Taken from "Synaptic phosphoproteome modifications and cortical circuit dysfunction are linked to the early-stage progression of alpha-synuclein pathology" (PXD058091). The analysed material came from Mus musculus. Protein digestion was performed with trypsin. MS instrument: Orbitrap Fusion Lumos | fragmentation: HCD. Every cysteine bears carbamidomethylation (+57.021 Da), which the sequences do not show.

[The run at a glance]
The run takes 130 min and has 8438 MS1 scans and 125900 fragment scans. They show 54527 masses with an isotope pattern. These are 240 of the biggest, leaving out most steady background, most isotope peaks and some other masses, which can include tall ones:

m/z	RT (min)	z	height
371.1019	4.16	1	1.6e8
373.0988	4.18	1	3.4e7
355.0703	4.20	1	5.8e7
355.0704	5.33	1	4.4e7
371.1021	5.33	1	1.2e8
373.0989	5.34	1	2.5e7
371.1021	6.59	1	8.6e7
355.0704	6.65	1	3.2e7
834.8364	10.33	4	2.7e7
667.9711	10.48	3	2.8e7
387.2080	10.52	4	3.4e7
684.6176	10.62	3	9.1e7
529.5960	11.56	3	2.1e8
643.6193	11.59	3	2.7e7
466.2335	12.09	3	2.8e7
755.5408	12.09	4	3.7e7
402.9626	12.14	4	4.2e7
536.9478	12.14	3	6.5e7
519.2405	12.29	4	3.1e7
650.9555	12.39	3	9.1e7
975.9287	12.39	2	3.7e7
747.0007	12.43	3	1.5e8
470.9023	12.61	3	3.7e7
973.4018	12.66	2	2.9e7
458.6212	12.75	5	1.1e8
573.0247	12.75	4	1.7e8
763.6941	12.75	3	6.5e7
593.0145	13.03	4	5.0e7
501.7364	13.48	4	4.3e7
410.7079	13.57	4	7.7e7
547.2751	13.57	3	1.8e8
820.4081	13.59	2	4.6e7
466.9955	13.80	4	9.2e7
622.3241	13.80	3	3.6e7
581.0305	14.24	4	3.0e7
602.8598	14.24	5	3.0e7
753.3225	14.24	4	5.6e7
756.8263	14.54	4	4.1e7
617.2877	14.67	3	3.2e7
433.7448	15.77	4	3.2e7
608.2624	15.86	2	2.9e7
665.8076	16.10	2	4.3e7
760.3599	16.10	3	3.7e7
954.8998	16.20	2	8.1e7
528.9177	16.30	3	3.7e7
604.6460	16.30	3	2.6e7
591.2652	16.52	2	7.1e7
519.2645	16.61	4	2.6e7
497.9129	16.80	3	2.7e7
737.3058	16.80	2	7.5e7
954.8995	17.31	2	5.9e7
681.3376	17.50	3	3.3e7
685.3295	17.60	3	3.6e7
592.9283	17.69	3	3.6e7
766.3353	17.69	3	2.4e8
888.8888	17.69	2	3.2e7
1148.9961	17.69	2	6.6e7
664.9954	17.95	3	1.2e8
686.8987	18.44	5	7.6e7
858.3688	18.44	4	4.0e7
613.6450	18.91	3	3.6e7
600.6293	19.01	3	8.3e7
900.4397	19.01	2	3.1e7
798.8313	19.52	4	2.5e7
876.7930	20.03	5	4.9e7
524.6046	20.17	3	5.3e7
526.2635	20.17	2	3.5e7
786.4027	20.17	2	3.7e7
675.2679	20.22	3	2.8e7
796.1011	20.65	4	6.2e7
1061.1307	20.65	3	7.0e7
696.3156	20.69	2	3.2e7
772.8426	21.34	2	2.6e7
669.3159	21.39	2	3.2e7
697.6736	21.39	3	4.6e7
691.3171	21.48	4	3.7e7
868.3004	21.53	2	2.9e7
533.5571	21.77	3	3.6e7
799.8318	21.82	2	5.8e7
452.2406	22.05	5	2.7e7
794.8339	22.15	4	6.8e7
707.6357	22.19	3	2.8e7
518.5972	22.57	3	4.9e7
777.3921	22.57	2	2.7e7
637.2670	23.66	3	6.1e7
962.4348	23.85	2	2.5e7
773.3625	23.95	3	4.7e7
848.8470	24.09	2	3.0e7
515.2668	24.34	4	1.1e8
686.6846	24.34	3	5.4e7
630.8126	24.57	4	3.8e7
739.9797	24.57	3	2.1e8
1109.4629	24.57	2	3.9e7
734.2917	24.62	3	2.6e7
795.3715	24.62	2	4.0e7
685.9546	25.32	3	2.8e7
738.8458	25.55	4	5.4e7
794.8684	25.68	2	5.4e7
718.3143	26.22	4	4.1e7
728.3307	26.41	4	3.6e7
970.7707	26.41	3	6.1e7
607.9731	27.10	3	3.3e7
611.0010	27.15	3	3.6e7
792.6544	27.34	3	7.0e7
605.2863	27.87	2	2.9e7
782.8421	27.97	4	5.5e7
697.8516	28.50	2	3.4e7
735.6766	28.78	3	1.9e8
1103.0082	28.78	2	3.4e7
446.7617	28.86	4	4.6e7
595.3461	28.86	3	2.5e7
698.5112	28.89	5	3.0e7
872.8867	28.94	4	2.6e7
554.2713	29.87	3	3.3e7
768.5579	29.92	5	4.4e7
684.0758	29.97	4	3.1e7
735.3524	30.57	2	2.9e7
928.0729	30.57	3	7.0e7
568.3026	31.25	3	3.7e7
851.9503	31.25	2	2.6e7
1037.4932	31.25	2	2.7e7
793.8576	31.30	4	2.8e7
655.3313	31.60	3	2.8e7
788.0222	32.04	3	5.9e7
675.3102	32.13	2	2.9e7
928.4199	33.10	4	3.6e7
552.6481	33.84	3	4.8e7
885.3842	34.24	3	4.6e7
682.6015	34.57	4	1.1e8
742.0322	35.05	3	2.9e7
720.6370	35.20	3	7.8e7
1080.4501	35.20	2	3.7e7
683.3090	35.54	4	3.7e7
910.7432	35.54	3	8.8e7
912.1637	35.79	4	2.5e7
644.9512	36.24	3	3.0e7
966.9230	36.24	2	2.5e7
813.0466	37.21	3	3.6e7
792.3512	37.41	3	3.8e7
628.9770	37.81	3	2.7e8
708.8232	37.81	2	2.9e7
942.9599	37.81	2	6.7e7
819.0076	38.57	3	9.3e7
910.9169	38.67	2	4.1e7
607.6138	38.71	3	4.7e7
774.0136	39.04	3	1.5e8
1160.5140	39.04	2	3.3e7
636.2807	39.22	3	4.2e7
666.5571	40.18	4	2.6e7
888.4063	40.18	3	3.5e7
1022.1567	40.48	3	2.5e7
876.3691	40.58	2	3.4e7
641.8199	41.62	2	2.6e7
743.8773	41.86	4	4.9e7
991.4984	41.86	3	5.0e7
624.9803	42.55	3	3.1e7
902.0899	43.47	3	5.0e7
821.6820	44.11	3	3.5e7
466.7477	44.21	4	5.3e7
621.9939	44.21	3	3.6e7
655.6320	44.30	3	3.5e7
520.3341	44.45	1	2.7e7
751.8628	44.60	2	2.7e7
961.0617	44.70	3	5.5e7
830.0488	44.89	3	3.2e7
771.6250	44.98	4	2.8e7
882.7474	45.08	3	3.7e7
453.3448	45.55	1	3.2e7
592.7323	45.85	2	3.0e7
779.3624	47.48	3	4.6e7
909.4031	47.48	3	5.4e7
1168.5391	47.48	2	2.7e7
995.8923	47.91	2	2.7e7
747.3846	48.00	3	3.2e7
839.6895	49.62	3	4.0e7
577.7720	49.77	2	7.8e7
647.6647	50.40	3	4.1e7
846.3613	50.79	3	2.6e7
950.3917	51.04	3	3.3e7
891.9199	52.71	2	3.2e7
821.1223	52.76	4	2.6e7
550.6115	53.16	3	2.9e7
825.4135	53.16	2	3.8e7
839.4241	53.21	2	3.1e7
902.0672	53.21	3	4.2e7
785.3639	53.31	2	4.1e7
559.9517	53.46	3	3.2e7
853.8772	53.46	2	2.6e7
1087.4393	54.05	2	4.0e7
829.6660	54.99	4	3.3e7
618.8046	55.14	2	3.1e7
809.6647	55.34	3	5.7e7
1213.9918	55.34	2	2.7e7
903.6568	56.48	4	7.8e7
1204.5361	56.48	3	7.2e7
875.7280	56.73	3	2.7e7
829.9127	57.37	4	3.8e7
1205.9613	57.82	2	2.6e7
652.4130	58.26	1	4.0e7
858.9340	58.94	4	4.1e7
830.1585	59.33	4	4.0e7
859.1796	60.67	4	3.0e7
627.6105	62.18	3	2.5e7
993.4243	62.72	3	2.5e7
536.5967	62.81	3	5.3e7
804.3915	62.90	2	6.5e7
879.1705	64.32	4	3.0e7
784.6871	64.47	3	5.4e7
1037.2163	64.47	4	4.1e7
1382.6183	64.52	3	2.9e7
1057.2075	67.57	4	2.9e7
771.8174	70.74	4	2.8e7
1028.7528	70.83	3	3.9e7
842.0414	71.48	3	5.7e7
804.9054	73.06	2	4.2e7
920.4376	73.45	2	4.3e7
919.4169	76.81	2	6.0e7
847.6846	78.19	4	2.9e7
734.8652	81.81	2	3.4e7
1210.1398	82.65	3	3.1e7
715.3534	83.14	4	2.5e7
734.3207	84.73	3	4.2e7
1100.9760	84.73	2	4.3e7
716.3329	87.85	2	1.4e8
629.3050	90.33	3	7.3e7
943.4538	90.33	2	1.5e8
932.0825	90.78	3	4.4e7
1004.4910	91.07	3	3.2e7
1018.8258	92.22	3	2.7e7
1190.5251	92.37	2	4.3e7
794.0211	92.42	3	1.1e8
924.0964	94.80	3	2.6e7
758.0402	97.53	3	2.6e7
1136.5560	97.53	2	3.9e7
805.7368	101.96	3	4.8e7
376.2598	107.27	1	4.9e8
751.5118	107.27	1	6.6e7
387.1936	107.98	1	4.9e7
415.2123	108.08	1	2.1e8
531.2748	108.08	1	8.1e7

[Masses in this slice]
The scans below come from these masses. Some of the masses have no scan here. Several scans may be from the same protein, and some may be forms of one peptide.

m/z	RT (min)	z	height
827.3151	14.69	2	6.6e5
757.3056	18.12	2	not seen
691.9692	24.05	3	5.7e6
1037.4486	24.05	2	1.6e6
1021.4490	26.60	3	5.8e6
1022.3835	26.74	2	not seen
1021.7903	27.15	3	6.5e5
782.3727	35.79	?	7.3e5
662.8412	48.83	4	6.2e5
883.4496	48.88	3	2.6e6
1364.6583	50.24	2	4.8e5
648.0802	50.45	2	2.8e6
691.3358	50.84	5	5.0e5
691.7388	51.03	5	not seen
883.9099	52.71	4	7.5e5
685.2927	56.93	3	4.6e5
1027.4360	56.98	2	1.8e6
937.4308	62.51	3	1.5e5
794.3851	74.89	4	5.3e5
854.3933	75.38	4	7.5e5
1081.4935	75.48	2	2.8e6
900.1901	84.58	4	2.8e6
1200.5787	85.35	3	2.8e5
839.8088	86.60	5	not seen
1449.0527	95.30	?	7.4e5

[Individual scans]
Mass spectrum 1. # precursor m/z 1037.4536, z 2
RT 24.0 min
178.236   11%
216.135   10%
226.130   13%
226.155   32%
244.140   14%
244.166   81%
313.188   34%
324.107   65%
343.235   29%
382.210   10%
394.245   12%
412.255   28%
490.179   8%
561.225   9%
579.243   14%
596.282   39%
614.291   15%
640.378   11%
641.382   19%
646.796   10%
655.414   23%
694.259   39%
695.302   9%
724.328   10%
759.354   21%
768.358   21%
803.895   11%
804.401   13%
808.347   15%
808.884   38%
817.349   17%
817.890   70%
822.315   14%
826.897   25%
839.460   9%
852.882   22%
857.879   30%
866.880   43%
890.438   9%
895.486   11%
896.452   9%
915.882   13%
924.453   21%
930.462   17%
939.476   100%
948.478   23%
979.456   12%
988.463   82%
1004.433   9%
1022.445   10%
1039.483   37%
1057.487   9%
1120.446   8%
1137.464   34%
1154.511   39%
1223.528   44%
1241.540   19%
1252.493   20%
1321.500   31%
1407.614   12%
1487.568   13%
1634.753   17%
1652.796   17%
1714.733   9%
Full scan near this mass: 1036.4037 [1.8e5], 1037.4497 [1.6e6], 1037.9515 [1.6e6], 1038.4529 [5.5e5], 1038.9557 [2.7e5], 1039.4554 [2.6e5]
Likeliest peptide: RS(+79.97)PSADQSLDDS(+79.97)PSKVPK
Probability: 90%
Also possible: RS(+79.97)PSADQSLDDSPS(+79.97)KVPK, probability 10%
Fragment ions for the leading candidate:
216.135  internal SK
226.130  b2-H3PO4
226.155  y2-H2O
244.166  y2
313.188  internal PSK
324.107  b2
343.235  y3
412.255  internal PSKV
490.179  b4-H2O
561.225  b5-H2O
596.282  b6-H3PO4
655.414  y6
694.259  b6
724.328  b7-H3PO4
804.401  y7-H2O
817.349  b15-H3PO4++
822.315  b7
826.897  y16-H3PO4++
839.460  y8-H3PO4
866.880  b16-H3PO4++
915.882  b16++
924.453  b9-H3PO4
988.463  prec-H3PO4++
1004.433  b9-H2O
1022.445  b9
1039.483  b10-H3PO4
1120.446  b10-NH3
1137.464  b10
1154.511  b11-H3PO4
1252.493  b11
1321.500  b12-H3PO4
1652.796  y16-H3PO4

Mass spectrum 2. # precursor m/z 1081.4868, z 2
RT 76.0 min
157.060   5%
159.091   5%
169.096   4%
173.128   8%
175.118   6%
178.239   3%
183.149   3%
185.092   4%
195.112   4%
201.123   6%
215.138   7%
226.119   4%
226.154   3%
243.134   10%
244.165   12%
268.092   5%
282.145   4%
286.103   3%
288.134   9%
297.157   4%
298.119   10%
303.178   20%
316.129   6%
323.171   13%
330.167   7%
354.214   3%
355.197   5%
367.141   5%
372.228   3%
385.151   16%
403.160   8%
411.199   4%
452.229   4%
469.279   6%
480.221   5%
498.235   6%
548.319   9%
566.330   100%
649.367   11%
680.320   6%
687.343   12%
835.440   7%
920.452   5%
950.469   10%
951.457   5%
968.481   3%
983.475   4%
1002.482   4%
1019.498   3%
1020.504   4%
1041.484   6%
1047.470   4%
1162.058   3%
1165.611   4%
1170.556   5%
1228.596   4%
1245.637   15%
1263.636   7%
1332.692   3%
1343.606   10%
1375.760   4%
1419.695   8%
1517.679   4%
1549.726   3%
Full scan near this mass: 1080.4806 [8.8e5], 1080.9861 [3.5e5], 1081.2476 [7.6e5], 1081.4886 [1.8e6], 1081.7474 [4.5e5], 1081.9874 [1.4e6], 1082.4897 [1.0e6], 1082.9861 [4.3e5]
Likeliest peptide: EWSLESSPAQNWT(+79.97)PPQPK
Probability: 99%
Fragment ions:
159.091  immonium W
169.096  internal PA
173.128  internal SL-CO
185.092  internal SP
195.112  internal PP
201.123  internal SL
215.138  internal LE-CO
226.119  internal PQ
226.154  y2-H2O
243.134  internal LE
244.165  y2
288.134  a2
297.157  internal PAQ
298.119  b2-H2O
316.129  b2
323.171  internal PPQ
330.167  internal SLE
354.214  y3-H2O
355.197  y3-NH3
372.228  y3
385.151  b3-H2O
403.160  b3
411.199  internal PAQN
469.279  y4
498.235  b4-H2O
566.330  y5
649.367  y6-H3PO4
835.440  y7-H3PO4
1047.470  y8
1245.637  y11-H3PO4
1332.692  y12-H3PO4
1343.606  y11
1419.695  y13-H3PO4
1517.679  y13

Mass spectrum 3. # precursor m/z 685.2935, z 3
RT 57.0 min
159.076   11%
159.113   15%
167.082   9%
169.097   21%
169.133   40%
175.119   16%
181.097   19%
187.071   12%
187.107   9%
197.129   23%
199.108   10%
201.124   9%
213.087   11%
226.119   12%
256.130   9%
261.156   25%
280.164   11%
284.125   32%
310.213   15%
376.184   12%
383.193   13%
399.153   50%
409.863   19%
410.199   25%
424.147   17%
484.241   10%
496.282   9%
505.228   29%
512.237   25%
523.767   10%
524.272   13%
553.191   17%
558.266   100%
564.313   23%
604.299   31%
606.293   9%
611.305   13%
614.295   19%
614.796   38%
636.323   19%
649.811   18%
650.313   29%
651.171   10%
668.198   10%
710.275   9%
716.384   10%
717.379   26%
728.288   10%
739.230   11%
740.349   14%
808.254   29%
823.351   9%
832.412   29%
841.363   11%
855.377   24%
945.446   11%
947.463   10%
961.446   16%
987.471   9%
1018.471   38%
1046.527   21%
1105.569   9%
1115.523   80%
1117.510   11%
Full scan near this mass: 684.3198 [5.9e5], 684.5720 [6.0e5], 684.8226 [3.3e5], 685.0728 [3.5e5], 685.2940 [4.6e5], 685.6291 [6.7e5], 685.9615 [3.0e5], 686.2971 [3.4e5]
Likeliest peptide: QNS(+79.97)EEASLPGEDIVEDNK
Probability: 99%
Fragment ions:
159.076  internal AS
187.071  internal GE
201.124  internal SL
261.156  y2
284.125  internal PGE
376.184  y3
399.153  internal PGED
505.228  y4
512.237  internal PGEDI
558.266  y10++
604.299  y5
606.293  y11-NH3++
611.305  internal PGEDIV
649.811  y12-NH3++
651.171  b5-NH3
668.198  b5
717.379  y6
728.288  b7-H3PO4
739.230  b6
808.254  b7-H2O
832.412  y7
841.363  b8-H3PO4
961.446  y8
1018.471  y9
1115.523  y10

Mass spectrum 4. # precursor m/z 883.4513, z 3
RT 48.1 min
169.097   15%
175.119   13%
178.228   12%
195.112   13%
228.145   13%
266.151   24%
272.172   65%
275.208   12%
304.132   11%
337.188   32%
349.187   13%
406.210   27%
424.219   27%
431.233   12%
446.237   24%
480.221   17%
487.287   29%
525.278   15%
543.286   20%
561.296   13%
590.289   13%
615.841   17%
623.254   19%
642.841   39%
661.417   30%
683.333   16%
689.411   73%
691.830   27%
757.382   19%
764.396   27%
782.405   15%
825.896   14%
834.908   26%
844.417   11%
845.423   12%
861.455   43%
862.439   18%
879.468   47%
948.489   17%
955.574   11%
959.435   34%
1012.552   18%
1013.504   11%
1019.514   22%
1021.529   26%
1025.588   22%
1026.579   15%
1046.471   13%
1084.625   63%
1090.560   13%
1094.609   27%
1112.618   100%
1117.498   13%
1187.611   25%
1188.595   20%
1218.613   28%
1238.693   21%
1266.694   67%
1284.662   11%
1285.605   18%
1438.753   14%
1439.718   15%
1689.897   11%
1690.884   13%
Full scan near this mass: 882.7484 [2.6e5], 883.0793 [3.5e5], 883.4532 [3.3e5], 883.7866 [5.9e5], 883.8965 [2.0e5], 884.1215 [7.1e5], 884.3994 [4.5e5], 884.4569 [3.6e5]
Likeliest peptide: RAPPGPLPPAASPGPPAASPPAAPSS(+79.97)PR
Probability: 90%
Also possible: RAPPGPLPPAASPGPPAASPPAAPS(+79.97)SPR, probability 5%
Fragment ions for the leading candidate:
169.097  internal AP
175.119  y1
195.112  internal PP
228.145  b2
266.151  internal APP
272.172  y2
337.188  internal PPAA
349.187  internal PPGP
424.219  internal PPAAS
431.233  y9-H3PO4++
480.221  y9++
525.278  y5-H3PO4
623.254  y5
642.841  y14-H3PO4++
661.417  a7
689.411  b7
691.830  y14++
764.396  y8-H3PO4
861.455  y9-H3PO4
948.489  y10-H3PO4
959.435  y9
1019.514  y11-H3PO4
1025.588  b11
1046.471  y10
1084.625  a12
1090.560  y12-H3PO4
1094.609  b12-H2O
1112.618  b12
1117.498  y11
1187.611  y13-H3PO4
1238.693  a14
1266.694  b14
1284.662  y14-H3PO4
1285.605  y13
1438.753  y16-H3PO4
1689.897  b19

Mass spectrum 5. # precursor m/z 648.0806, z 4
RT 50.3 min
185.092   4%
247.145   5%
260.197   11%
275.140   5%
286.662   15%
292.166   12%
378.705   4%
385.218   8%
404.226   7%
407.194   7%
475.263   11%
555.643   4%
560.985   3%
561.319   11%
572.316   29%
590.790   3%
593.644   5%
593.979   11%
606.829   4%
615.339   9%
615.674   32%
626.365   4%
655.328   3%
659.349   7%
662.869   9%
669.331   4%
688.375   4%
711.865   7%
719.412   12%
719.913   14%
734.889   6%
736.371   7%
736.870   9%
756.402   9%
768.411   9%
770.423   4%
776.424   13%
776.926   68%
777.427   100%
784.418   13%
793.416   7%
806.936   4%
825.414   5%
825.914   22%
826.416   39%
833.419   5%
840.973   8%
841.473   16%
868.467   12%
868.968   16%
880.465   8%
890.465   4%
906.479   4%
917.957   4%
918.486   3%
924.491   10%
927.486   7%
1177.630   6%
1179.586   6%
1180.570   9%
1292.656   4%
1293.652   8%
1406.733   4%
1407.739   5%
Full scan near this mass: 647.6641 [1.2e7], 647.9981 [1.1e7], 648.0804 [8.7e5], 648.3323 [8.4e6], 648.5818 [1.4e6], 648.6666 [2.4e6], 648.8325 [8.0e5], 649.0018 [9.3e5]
Likeliest peptide: ASRPLSASQPS(+79.97)LPHGVPAPSPAASAR
Probability: 45%
Also possible: ASRPLSAS(+79.97)QPSLPHGVPAPSPAASAR, probability 20%; ASRPLS(+79.97)ASQPSLPHGVPAPSPAASAR, probability 15%; AS(+79.97)RPLSASQPSLPHGVPAPSPAASAR, probability 10%
Fragment ions for the leading candidate:
286.662  y6++
378.705  y8++
404.226  y4
475.263  y5
572.316  y6
659.349  y7
734.889  b15-H3PO4++
756.402  y8
770.423  b8
784.418  b16-H3PO4++
833.419  b16++
868.467  b18-H3PO4++
868.968  b18-H3PO4++ isotope
880.465  b9-H2O
906.479  y10-H2O
924.491  y10
1177.630  b12-H3PO4

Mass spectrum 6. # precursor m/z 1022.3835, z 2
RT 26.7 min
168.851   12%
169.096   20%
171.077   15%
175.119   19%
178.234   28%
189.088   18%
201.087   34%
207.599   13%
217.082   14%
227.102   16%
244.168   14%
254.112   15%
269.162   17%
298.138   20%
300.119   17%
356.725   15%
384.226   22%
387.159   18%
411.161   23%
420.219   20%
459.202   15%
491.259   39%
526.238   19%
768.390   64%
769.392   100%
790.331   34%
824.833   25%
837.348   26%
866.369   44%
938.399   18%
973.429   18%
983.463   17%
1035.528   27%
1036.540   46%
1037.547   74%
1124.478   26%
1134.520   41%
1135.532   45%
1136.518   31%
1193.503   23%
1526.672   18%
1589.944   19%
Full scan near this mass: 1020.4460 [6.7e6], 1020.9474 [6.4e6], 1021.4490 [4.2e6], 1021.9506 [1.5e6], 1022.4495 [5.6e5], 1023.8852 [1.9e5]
Likeliest peptide: AKS(+79.97)PSSDS(+79.97)WTCADASTGR
Probability: 75%
Also possible: AKS(+79.97)PSS(+79.97)DSWTCADASTGR, probability 5%
Fragment ions for the leading candidate:
175.119  y1
269.162  b3-H3PO4
420.219  y4
491.259  y5
790.331  y15-H3PO4++
837.348  y8
938.399  y9
1124.478  y10
1193.503  y11-H3PO4

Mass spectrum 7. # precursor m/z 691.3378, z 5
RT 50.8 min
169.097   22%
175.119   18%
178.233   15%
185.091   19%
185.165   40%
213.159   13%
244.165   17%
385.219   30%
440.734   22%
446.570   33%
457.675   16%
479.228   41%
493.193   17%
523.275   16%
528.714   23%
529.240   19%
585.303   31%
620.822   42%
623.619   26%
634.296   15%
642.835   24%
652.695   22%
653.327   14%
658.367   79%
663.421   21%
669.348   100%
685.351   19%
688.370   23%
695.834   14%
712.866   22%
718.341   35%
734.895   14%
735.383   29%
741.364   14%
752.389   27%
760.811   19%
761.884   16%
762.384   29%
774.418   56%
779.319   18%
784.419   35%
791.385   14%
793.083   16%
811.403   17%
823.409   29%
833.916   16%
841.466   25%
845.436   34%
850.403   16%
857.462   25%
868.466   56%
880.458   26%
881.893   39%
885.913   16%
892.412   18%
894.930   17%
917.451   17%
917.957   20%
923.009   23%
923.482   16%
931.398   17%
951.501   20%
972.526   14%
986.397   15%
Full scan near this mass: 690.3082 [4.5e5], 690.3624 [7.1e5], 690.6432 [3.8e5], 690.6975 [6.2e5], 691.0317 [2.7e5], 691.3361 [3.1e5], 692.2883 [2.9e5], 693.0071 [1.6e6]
Likeliest peptide: ASRPLS(+79.97)ASQPSLPHGVPAPSPAASARPASSST(+79.97)PR
Probability: 10%
Also possible: ASRPLS(+79.97)ASQPSLPHGVPAPSPAASARPASSS(+79.97)TPR, probability 5%; AS(+79.97)RPLSASQPSLPHGVPAPSPAASARPASSST(+79.97)PR, probability 5%; ASRPLS(+79.97)ASQPSLPHGVPAPSPAASARPASS(+79.97)STPR, probability 5%
Fragment ions for the leading candidate:
175.119  y1
440.734  b9-H3PO4++
479.228  y14+++
529.240  b10-H2O++
585.303  y12-H3PO4++
620.822  y13-H3PO4++
634.296  y12++
669.348  y14-H3PO4++
712.866  y15-H3PO4++
718.341  y14++
734.895  b15-H3PO4++
784.419  b16-H3PO4++
845.436  y18-H3PO4++
868.466  b18-H3PO4++
880.458  b9-H3PO4
885.913  y18-NH3++
917.451  b18++
917.957  b18++ isotope
923.482  y20-H3PO4++

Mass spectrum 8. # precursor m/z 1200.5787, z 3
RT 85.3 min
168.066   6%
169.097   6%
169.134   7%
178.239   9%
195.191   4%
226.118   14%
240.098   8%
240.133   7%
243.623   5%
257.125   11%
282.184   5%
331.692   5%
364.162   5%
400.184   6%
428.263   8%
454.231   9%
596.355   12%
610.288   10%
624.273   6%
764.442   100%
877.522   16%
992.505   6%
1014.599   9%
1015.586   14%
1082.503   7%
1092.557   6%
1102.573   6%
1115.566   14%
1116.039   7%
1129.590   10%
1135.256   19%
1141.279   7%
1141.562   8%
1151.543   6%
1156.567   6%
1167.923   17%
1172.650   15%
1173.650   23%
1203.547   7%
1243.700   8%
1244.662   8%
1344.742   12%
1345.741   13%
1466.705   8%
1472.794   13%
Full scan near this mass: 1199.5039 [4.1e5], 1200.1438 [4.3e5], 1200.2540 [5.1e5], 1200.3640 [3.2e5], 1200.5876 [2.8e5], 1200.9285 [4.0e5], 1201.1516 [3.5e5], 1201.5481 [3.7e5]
Likeliest peptide: SS(+79.97)PQLDPLRKS(+79.97)PTMEQAVQTASAHLPAPAPVGR selected as M+2
Probability: 30%
Also possible: SSPQLDPLRKS(+79.97)PT(+79.97)MEQAVQTASAHLPAPAPVGR selected as M+2, probability 20%; S(+79.97)SPQLDPLRKS(+79.97)PTMEQAVQTASAHLPAPAPVGR selected as M+2, probability 15%; SSPQLDPLRKS(+79.97)PT(+79.97)MEQ(+0.98)AVQTASAHLPAPAPVGR selected as M+1, probability 15%
Fragment ions for the leading candidate:
169.097  internal PA
226.118  internal PQ
240.133  internal APA
282.184  internal LPA
428.263  y4
454.231  internal PQLD
596.355  y6
610.288  b6-H3PO4
764.442  y8
877.522  y9
1014.599  y10
1172.650  y12
1173.650  y12 isotope
1243.700  y13
1344.742  y14
1345.741  y14 isotope
1472.794  y15

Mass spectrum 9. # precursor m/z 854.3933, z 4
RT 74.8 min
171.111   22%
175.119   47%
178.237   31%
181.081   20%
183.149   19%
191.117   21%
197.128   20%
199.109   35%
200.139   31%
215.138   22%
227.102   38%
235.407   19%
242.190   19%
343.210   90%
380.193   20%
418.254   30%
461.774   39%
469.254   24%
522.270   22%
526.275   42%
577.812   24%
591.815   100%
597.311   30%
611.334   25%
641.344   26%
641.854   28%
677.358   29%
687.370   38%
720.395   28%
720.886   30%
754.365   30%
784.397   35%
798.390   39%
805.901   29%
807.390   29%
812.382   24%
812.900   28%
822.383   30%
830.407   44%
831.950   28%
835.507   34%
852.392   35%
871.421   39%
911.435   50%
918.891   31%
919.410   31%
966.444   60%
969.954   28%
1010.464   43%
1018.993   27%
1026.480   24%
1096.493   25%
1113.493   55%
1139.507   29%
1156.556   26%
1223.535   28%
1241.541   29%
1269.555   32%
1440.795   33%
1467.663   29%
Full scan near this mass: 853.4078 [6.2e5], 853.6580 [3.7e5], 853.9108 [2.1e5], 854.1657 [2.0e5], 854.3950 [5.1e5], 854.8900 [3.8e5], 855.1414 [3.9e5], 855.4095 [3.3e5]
Likeliest peptide: KLETLLHSMEVAQNGVAKEEGTGES(+79.97)AGGS(+79.97)PAR selected as M+1
Probability: 75%
Also possible: KLETLLHSMEVAQNGVAKEEGT(+79.97)GESAGGS(+79.97)PAR selected as M+1, probability 15%
Fragment ions for the leading candidate:
175.119  y1
242.190  b2
343.210  y3
418.254  b7++
461.774  b8++
469.254  y5-H3PO4
526.275  y6-H3PO4
591.815  b10++
597.311  y7-H3PO4
641.344  b11++
835.507  b7

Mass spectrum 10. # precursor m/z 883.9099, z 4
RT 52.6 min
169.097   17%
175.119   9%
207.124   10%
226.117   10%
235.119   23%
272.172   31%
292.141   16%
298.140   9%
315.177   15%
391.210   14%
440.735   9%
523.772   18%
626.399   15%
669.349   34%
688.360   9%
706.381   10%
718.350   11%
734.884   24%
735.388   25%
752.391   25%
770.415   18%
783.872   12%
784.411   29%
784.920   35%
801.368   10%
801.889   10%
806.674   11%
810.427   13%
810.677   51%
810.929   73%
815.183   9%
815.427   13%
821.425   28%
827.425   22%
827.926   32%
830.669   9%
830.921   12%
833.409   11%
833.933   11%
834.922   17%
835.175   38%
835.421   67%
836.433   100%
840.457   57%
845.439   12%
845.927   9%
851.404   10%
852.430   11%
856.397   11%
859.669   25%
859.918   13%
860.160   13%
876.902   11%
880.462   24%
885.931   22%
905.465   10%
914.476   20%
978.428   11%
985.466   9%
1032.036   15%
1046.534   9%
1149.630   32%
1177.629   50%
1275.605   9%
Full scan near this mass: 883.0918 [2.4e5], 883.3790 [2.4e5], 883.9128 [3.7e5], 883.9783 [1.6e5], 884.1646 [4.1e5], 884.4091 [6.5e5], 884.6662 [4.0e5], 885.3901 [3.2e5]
Likeliest peptide: ASRPLS(+79.97)ASQPSLPHGVPAPS(+79.97)PAASARPASSST(+79.97)PR
Probability: 20%
Also possible: ASRPLSAS(+79.97)QPSLPHGVPAPS(+79.97)PAASARPASSST(+79.97)PR, probability 15%; ASRPLS(+79.97)ASQPSLPHGVPAPS(+79.97)PAASARPASSS(+79.97)TPR, probability 10%; ASRPLS(+79.97)ASQPSLPHGVPAPS(+79.97)PAASARPASS(+79.97)STPR, probability 10%
Fragment ions for the leading candidate:
175.119  y1
272.172  y2
292.141  internal PHG
315.177  b3
391.210  internal PHGV
440.735  b9-H3PO4++
669.349  y14-H3PO4++
706.381  b14-H3PO4++
734.884  b15-H3PO4++
735.388  b15-H3PO4++ isotope
783.872  b15++
784.411  b16-H3PO4++
801.368  y16-H3PO4++
833.409  b16++
880.462  b9-H3PO4
1177.629  b12-H3PO4
1275.605  b12

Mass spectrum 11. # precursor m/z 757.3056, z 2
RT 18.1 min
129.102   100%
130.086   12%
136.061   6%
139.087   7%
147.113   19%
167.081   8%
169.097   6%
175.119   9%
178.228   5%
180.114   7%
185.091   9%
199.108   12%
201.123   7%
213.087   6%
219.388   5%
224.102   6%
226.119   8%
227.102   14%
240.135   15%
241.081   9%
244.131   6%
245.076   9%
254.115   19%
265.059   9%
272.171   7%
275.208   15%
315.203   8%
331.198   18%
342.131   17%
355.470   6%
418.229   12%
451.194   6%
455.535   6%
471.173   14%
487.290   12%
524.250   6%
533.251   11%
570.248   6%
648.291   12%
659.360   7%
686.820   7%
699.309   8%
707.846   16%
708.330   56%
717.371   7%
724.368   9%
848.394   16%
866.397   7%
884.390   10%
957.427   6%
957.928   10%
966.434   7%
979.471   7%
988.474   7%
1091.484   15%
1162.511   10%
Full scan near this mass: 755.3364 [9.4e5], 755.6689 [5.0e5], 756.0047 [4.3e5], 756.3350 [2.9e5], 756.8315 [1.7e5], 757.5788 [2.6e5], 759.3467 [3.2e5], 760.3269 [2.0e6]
Likeliest peptide: S(+79.97)PSADQSLDDSPSK
Probability: 90%
Also possible: SPS(+79.97)ADQSLDDSPSK, probability 10%
Fragment ions for the leading candidate:
129.102  y1-H2O
130.086  y1-NH3
147.113  y1
167.081  b2-H3PO4
254.115  b3-H3PO4
265.059  b2
331.198  y3
418.229  y4
533.251  y5
648.291  y6
708.330  prec-H3PO4++
848.394  y8
1091.484  y10
1162.511  y11

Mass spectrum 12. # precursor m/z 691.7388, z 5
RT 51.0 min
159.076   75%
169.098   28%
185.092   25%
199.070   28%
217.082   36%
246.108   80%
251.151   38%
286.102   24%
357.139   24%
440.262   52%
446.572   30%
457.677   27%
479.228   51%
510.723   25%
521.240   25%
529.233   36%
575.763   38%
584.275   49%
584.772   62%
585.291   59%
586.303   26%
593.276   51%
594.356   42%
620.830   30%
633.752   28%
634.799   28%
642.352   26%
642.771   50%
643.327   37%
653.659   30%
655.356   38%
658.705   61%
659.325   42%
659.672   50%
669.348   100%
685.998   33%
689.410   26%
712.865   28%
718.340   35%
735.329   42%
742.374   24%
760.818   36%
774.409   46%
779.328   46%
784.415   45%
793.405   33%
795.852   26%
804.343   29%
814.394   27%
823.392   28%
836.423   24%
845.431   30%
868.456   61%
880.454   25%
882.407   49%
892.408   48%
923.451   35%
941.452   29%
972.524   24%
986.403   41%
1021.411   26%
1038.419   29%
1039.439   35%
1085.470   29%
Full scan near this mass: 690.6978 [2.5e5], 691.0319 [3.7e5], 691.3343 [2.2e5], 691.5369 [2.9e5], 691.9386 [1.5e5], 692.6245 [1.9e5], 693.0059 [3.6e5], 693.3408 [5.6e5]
Likeliest peptide: no confident match

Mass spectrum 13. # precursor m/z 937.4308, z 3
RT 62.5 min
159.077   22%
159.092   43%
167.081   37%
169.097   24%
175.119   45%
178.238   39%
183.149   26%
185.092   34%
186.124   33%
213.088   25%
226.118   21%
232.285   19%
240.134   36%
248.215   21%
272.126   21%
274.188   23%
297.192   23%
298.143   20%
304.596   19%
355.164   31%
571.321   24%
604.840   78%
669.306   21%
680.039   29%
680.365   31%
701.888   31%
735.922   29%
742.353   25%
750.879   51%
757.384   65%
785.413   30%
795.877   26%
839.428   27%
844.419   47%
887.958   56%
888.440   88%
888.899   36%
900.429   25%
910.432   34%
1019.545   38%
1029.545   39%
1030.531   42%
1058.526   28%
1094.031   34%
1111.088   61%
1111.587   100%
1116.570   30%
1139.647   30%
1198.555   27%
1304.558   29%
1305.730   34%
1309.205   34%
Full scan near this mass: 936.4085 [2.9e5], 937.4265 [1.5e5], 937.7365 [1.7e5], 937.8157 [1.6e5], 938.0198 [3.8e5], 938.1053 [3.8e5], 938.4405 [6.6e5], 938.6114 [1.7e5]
Likeliest peptide: no peptide assigned

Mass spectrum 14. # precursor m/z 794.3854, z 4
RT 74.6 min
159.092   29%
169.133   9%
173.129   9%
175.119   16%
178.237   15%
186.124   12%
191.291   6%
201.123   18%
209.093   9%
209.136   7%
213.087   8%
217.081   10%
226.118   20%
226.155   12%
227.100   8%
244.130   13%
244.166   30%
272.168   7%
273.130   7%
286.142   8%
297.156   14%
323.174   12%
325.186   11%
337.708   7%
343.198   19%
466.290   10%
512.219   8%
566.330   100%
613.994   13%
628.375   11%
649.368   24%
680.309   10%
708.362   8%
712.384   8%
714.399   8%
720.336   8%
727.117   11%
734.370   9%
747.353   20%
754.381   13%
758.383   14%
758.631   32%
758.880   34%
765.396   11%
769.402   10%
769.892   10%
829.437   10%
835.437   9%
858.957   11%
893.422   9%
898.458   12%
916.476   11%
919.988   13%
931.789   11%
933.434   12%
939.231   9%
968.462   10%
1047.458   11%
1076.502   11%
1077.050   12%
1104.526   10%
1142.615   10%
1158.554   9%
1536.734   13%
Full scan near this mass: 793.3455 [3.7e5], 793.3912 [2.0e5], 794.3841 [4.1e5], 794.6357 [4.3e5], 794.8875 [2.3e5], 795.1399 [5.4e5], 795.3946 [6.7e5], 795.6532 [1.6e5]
Compared with scan 2, this peptide measures about 1012.55 Da heavier. Shared peaks include that scan's y2, y5 and y8.
Likeliest peptide: DKVATLAEGKEWSLESSPAQNWT(+79.97)PPQPK
Probability: 90%
Fragment ions:
159.092  immonium W
173.129  internal SL-CO
186.124  internal GK
201.123  internal SL
217.081  internal ES
226.118  b2-H2O
226.155  y2-H2O
227.100  b2-NH3
244.130  b2
244.166  y2
297.156  internal PAQ
323.174  internal PPQ
325.186  b3-H2O
343.198  b3
566.330  y5
628.375  b6
649.368  y6-H3PO4
708.362  b13++
747.353  y6
769.892  prec-H3PO4++++
829.437  b15++
835.437  y7-H3PO4
933.434  y7
1047.458  y8
1142.615  b11

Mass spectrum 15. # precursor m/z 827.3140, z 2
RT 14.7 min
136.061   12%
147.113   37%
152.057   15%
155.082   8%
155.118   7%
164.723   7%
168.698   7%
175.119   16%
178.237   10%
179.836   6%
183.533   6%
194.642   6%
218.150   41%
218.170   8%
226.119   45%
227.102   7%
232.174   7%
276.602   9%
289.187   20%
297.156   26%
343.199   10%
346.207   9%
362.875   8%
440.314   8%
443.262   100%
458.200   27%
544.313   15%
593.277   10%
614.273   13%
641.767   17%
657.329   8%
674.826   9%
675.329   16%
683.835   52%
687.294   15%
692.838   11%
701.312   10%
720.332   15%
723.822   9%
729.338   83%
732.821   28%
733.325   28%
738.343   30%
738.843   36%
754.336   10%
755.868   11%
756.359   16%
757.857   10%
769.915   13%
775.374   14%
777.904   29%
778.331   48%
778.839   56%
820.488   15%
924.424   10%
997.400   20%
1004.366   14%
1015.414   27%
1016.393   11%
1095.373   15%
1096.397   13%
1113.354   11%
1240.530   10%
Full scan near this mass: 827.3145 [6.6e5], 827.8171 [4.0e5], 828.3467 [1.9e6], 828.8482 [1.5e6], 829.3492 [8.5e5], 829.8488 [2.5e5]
Likeliest peptide: LCS(+79.97)RDS(+79.97)ACTPGAAK
Probability: 95%
Also possible: LCS(+79.97)RDSACT(+79.97)PGAAK, probability 5%
Fragment ions for the leading candidate:
147.113  y1
218.150  y2
226.119  internal PGA
289.187  y3
297.156  internal PGAA
346.207  y4
443.262  y5
544.313  y6
614.273  b5-H3PO4
641.767  y12-H3PO4++
775.374  y8
778.331  prec-H3PO4++
778.839  prec-H3PO4++ isotope

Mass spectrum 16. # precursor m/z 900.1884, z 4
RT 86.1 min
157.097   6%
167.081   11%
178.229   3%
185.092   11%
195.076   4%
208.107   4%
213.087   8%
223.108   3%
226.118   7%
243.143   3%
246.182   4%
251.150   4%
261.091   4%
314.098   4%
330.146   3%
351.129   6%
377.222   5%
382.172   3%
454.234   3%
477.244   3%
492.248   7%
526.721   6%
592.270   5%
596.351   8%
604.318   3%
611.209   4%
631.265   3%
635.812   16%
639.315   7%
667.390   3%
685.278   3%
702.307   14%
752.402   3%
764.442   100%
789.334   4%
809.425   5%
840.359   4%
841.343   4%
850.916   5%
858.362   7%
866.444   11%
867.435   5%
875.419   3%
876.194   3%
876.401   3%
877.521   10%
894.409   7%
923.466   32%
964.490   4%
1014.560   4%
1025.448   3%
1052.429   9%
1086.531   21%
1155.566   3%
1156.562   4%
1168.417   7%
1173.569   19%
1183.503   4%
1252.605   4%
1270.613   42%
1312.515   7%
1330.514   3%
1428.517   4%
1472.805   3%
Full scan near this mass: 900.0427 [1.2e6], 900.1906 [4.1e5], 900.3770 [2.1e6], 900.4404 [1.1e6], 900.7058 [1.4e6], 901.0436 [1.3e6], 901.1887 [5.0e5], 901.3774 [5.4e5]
Likeliest peptide: S(+79.97)SPQLDPLRKS(+79.97)PTMEQAVQTASAHLPAPAPVGR
Probability: 20%
Also possible: SS(+79.97)PQLDPLRKS(+79.97)PTMEQAVQTASAHLPAPAPVGR, probability 20%
Fragment ions for the leading candidate:
330.146  internal PTM
382.172  b4-H3PO4
596.351  y6
667.390  y7
764.442  y8
877.521  y9
1472.805  y15

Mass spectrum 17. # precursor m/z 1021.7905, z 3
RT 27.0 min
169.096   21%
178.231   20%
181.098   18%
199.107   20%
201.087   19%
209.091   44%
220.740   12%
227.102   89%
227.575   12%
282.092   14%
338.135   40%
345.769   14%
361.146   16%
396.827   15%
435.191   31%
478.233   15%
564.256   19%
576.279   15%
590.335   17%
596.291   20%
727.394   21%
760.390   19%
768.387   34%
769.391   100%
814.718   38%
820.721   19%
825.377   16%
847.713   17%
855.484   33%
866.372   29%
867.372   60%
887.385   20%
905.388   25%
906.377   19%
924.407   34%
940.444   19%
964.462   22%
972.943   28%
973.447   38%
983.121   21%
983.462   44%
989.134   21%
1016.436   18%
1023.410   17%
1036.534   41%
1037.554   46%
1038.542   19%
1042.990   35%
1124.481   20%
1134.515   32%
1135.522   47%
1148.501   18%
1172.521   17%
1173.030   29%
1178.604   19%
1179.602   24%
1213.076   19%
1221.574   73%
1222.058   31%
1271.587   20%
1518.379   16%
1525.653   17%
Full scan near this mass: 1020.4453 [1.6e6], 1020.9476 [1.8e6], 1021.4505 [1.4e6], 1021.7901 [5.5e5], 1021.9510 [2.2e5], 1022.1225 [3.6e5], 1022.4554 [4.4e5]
Likeliest peptide: EPEPAPPYHS(+79.97)PEDSRDHADKHGCIIK selected as M+1
Probability: 35%
Also possible: EPEPAPPY(+79.97)HSPEDSRDHADKHGCIIK selected as M+1, probability 15%; EPEPAPPYHSPEDS(+79.97)RDHADKHGCIIK selected as M+1, probability 10%
Fragment ions for the leading candidate:
199.107  a2
209.091  b2-H2O
227.102  b2
338.135  b3-H2O
435.191  b4-H2O
590.335  y5
727.394  y6
760.390  y13-NH3++
855.484  y7
1173.030  y19++
1178.604  y10
1179.602  y10 isotope

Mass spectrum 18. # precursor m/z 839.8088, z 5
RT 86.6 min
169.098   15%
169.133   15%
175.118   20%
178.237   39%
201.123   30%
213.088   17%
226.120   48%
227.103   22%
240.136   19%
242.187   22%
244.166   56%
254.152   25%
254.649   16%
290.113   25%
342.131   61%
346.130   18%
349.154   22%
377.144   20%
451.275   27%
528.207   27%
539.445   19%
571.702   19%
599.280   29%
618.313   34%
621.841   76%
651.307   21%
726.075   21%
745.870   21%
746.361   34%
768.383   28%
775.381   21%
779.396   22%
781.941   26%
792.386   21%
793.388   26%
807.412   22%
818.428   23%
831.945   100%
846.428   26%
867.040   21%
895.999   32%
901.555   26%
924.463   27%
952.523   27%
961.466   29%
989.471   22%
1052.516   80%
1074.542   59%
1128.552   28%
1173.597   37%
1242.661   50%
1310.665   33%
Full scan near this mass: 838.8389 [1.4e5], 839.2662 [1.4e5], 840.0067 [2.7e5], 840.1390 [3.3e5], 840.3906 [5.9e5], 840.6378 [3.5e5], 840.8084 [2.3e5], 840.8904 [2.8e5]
Likeliest peptide: GS(+79.97)YM(+15.99)EVEDNRSQVETEDLILKPGVVHVIDIDRGEEK
Probability: 40%
Also possible: GSYM(+15.99)EVEDNRS(+79.97)QVETEDLILKPGVVHVIDIDRGEEK, probability 30%; GSYM(+15.99)EVEDNRSQVET(+79.97)EDLILKPGVVHVIDIDRGEEK, probability 15%; GSY(+79.97)M(+15.99)EVEDNRSQVETEDLILKPGVVHVIDIDRGEEK, probability 5%
Fragment ions for the leading candidate:
290.113  b3-H3PO4
618.313  y5
831.945  y15++
846.428  y7
895.999  y16++
952.523  y17++
961.466  y8
1074.542  y9
1173.597  y10
1310.665  y11

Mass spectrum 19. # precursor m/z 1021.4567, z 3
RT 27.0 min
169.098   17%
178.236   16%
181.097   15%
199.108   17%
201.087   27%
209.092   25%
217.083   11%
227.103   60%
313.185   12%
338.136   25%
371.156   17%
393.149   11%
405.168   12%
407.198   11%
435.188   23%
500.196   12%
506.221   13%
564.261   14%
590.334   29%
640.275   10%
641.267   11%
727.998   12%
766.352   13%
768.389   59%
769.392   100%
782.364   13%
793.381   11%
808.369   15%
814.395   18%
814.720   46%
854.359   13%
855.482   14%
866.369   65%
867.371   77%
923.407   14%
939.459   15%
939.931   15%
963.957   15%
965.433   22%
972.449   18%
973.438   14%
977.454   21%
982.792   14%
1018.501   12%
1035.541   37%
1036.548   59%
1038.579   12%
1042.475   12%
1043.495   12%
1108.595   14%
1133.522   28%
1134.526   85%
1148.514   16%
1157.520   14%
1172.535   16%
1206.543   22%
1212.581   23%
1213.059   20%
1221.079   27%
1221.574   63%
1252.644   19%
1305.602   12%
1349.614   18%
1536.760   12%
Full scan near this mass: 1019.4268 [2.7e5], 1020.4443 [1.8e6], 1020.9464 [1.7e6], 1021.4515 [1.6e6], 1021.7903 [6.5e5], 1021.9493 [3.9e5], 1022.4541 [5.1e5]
Likeliest peptide: EPEPAPPYHS(+79.97)PEDSRDHADKHGCIIK
Probability: 90%
Fragment ions:
199.108  a2
209.092  b2-H2O
227.103  b2
338.136  b3-H2O
435.188  b4-H2O
506.221  b5-H2O
590.334  y5
855.482  y7
939.459  y16++
1042.475  y18-H3PO4++
1172.535  y20-H3PO4++
1221.079  y21-H3PO4++
1221.574  y21-H3PO4++ isotope
1305.602  y22++
1536.760  y13

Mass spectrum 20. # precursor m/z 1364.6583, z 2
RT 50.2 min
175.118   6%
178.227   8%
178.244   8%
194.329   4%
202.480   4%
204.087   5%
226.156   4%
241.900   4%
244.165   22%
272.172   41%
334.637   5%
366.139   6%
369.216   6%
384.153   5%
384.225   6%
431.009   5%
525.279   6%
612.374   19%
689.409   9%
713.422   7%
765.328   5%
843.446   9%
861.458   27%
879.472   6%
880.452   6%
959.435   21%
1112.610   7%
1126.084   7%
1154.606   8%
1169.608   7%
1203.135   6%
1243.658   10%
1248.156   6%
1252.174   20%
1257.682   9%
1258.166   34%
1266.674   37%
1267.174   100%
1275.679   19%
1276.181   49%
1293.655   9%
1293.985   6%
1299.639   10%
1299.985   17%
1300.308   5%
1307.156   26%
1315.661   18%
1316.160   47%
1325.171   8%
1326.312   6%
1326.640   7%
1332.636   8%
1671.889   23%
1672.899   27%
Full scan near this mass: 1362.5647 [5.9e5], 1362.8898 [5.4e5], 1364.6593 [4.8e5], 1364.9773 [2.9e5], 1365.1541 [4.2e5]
Relative to scan 4, the neutral mass is about 79.97 Da heavier. Shared peaks include that scan's b7, b12, y1, y2 and y9.
Likeliest peptide: RAPPGPLPPAASPGPPAAS(+79.97)PPAAPSS(+79.97)PR
Probability: 85%
Fragment ions:
175.118  y1
272.172  y2
525.279  y5-H3PO4
689.409  b7
765.328  y7
861.458  y9-H3PO4
959.435  y9
1112.610  b12
1315.661  prec-H3PO4++
1316.160  prec-H3PO4++ isotope
1671.889  b19-H3PO4
1672.899  b19-H3PO4 isotope

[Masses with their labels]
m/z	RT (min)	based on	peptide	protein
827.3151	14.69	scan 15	LCS(+79.97)RDS(+79.97)ACTPGAAK (site uncertain)	Hcn2
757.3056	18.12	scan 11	S(+79.97)PSADQSLDDSPSK (site uncertain)	Kcnq2
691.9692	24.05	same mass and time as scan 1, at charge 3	RS(+79.97)PSADQSLDDS(+79.97)PSKVPK (site uncertain)	Kcnq2
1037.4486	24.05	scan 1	RS(+79.97)PSADQSLDDS(+79.97)PSKVPK (site uncertain)	Kcnq2
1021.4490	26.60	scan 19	EPEPAPPYHS(+79.97)PEDSRDHADKHGCIIK	Kcnq2
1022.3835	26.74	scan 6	AKS(+79.97)PSSDS(+79.97)WTCADASTGR (uncertain)	Arfgap1, if the peptide is right
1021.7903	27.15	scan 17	EPEPAPPYHS(+79.97)PEDSRDHADKHGCIIK selected as M+1 (only a guess)	Kcnq2, if the peptide is right
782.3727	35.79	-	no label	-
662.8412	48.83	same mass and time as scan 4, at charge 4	RAPPGPLPPAASPGPPAASPPAAPSS(+79.97)PR (site uncertain)	Hcn2
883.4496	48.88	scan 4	RAPPGPLPPAASPGPPAASPPAAPSS(+79.97)PR (site uncertain)	Hcn2
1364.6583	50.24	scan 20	RAPPGPLPPAASPGPPAAS(+79.97)PPAAPSS(+79.97)PR	Hcn2
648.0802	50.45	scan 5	ASRPLSASQPS(+79.97)LPHGVPAPSPAASAR (site uncertain)	Hcn2
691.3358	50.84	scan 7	ASRPLS(+79.97)ASQPSLPHGVPAPSPAASARPASSST(+79.97)PR (only a guess)	Hcn2, if the peptide is right
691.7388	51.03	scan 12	no label	-
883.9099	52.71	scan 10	ASRPLS(+79.97)ASQPSLPHGVPAPS(+79.97)PAASARPASSST(+79.97)PR (only a guess)	Hcn2, if the peptide is right
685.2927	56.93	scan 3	QNS(+79.97)EEASLPGEDIVEDNK	Kcnq2
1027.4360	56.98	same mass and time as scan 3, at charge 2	QNS(+79.97)EEASLPGEDIVEDNK	Kcnq2
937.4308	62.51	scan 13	no label	-
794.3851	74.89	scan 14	DKVATLAEGKEWSLESSPAQNWT(+79.97)PPQPK	Arfgap1
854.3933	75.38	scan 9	KLETLLHSMEVAQNGVAKEEGTGES(+79.97)AGGS(+79.97)PAR selected as M+1 (site uncertain)	Snph
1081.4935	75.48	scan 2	EWSLESSPAQNWT(+79.97)PPQPK	Arfgap1
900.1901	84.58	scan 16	S(+79.97)SPQLDPLRKS(+79.97)PTMEQAVQTASAHLPAPAPVGR (only a guess)	Lsm14a, if the peptide is right
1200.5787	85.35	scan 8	SS(+79.97)PQLDPLRKS(+79.97)PTMEQAVQTASAHLPAPAPVGR selected as M+2 (only a guess)	Lsm14a, if the peptide is right
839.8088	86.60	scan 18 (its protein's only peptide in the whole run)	GS(+79.97)YM(+15.99)EVEDNRSQVETEDLILKPGVVHVIDIDRGEEK (site uncertain)	Aqp4 (rests on one peptide)
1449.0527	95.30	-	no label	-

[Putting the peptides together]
- Scans 1, 3, 11 and 19: 4 peptides of Potassium voltage-gated channel subfamily KQT member 2 (Kcnq2, Q9Z351). These scans cover residues 437-454, 477-494 and 672-697 of its 759 residues. Scan 17 may belong here too.
- Scans 2 and 14: 2 peptides of ADP-ribosylation factor GTPase-activating protein 1 (Arfgap1, Q9EPJ9). These scans cover residues 113-140 of its 414 residues. Scan 6 may belong here too.
- Scans 4, 5, 15 and 20: 3 peptides of Potassium/sodium hyperpolarization-activated cyclic nucleotide-gated channel 2 (Hcn2, O88703). These scans cover residues 62-75, 732-759 and 788-813 of its 863 residues. Scans 7 and 10 may belong here too.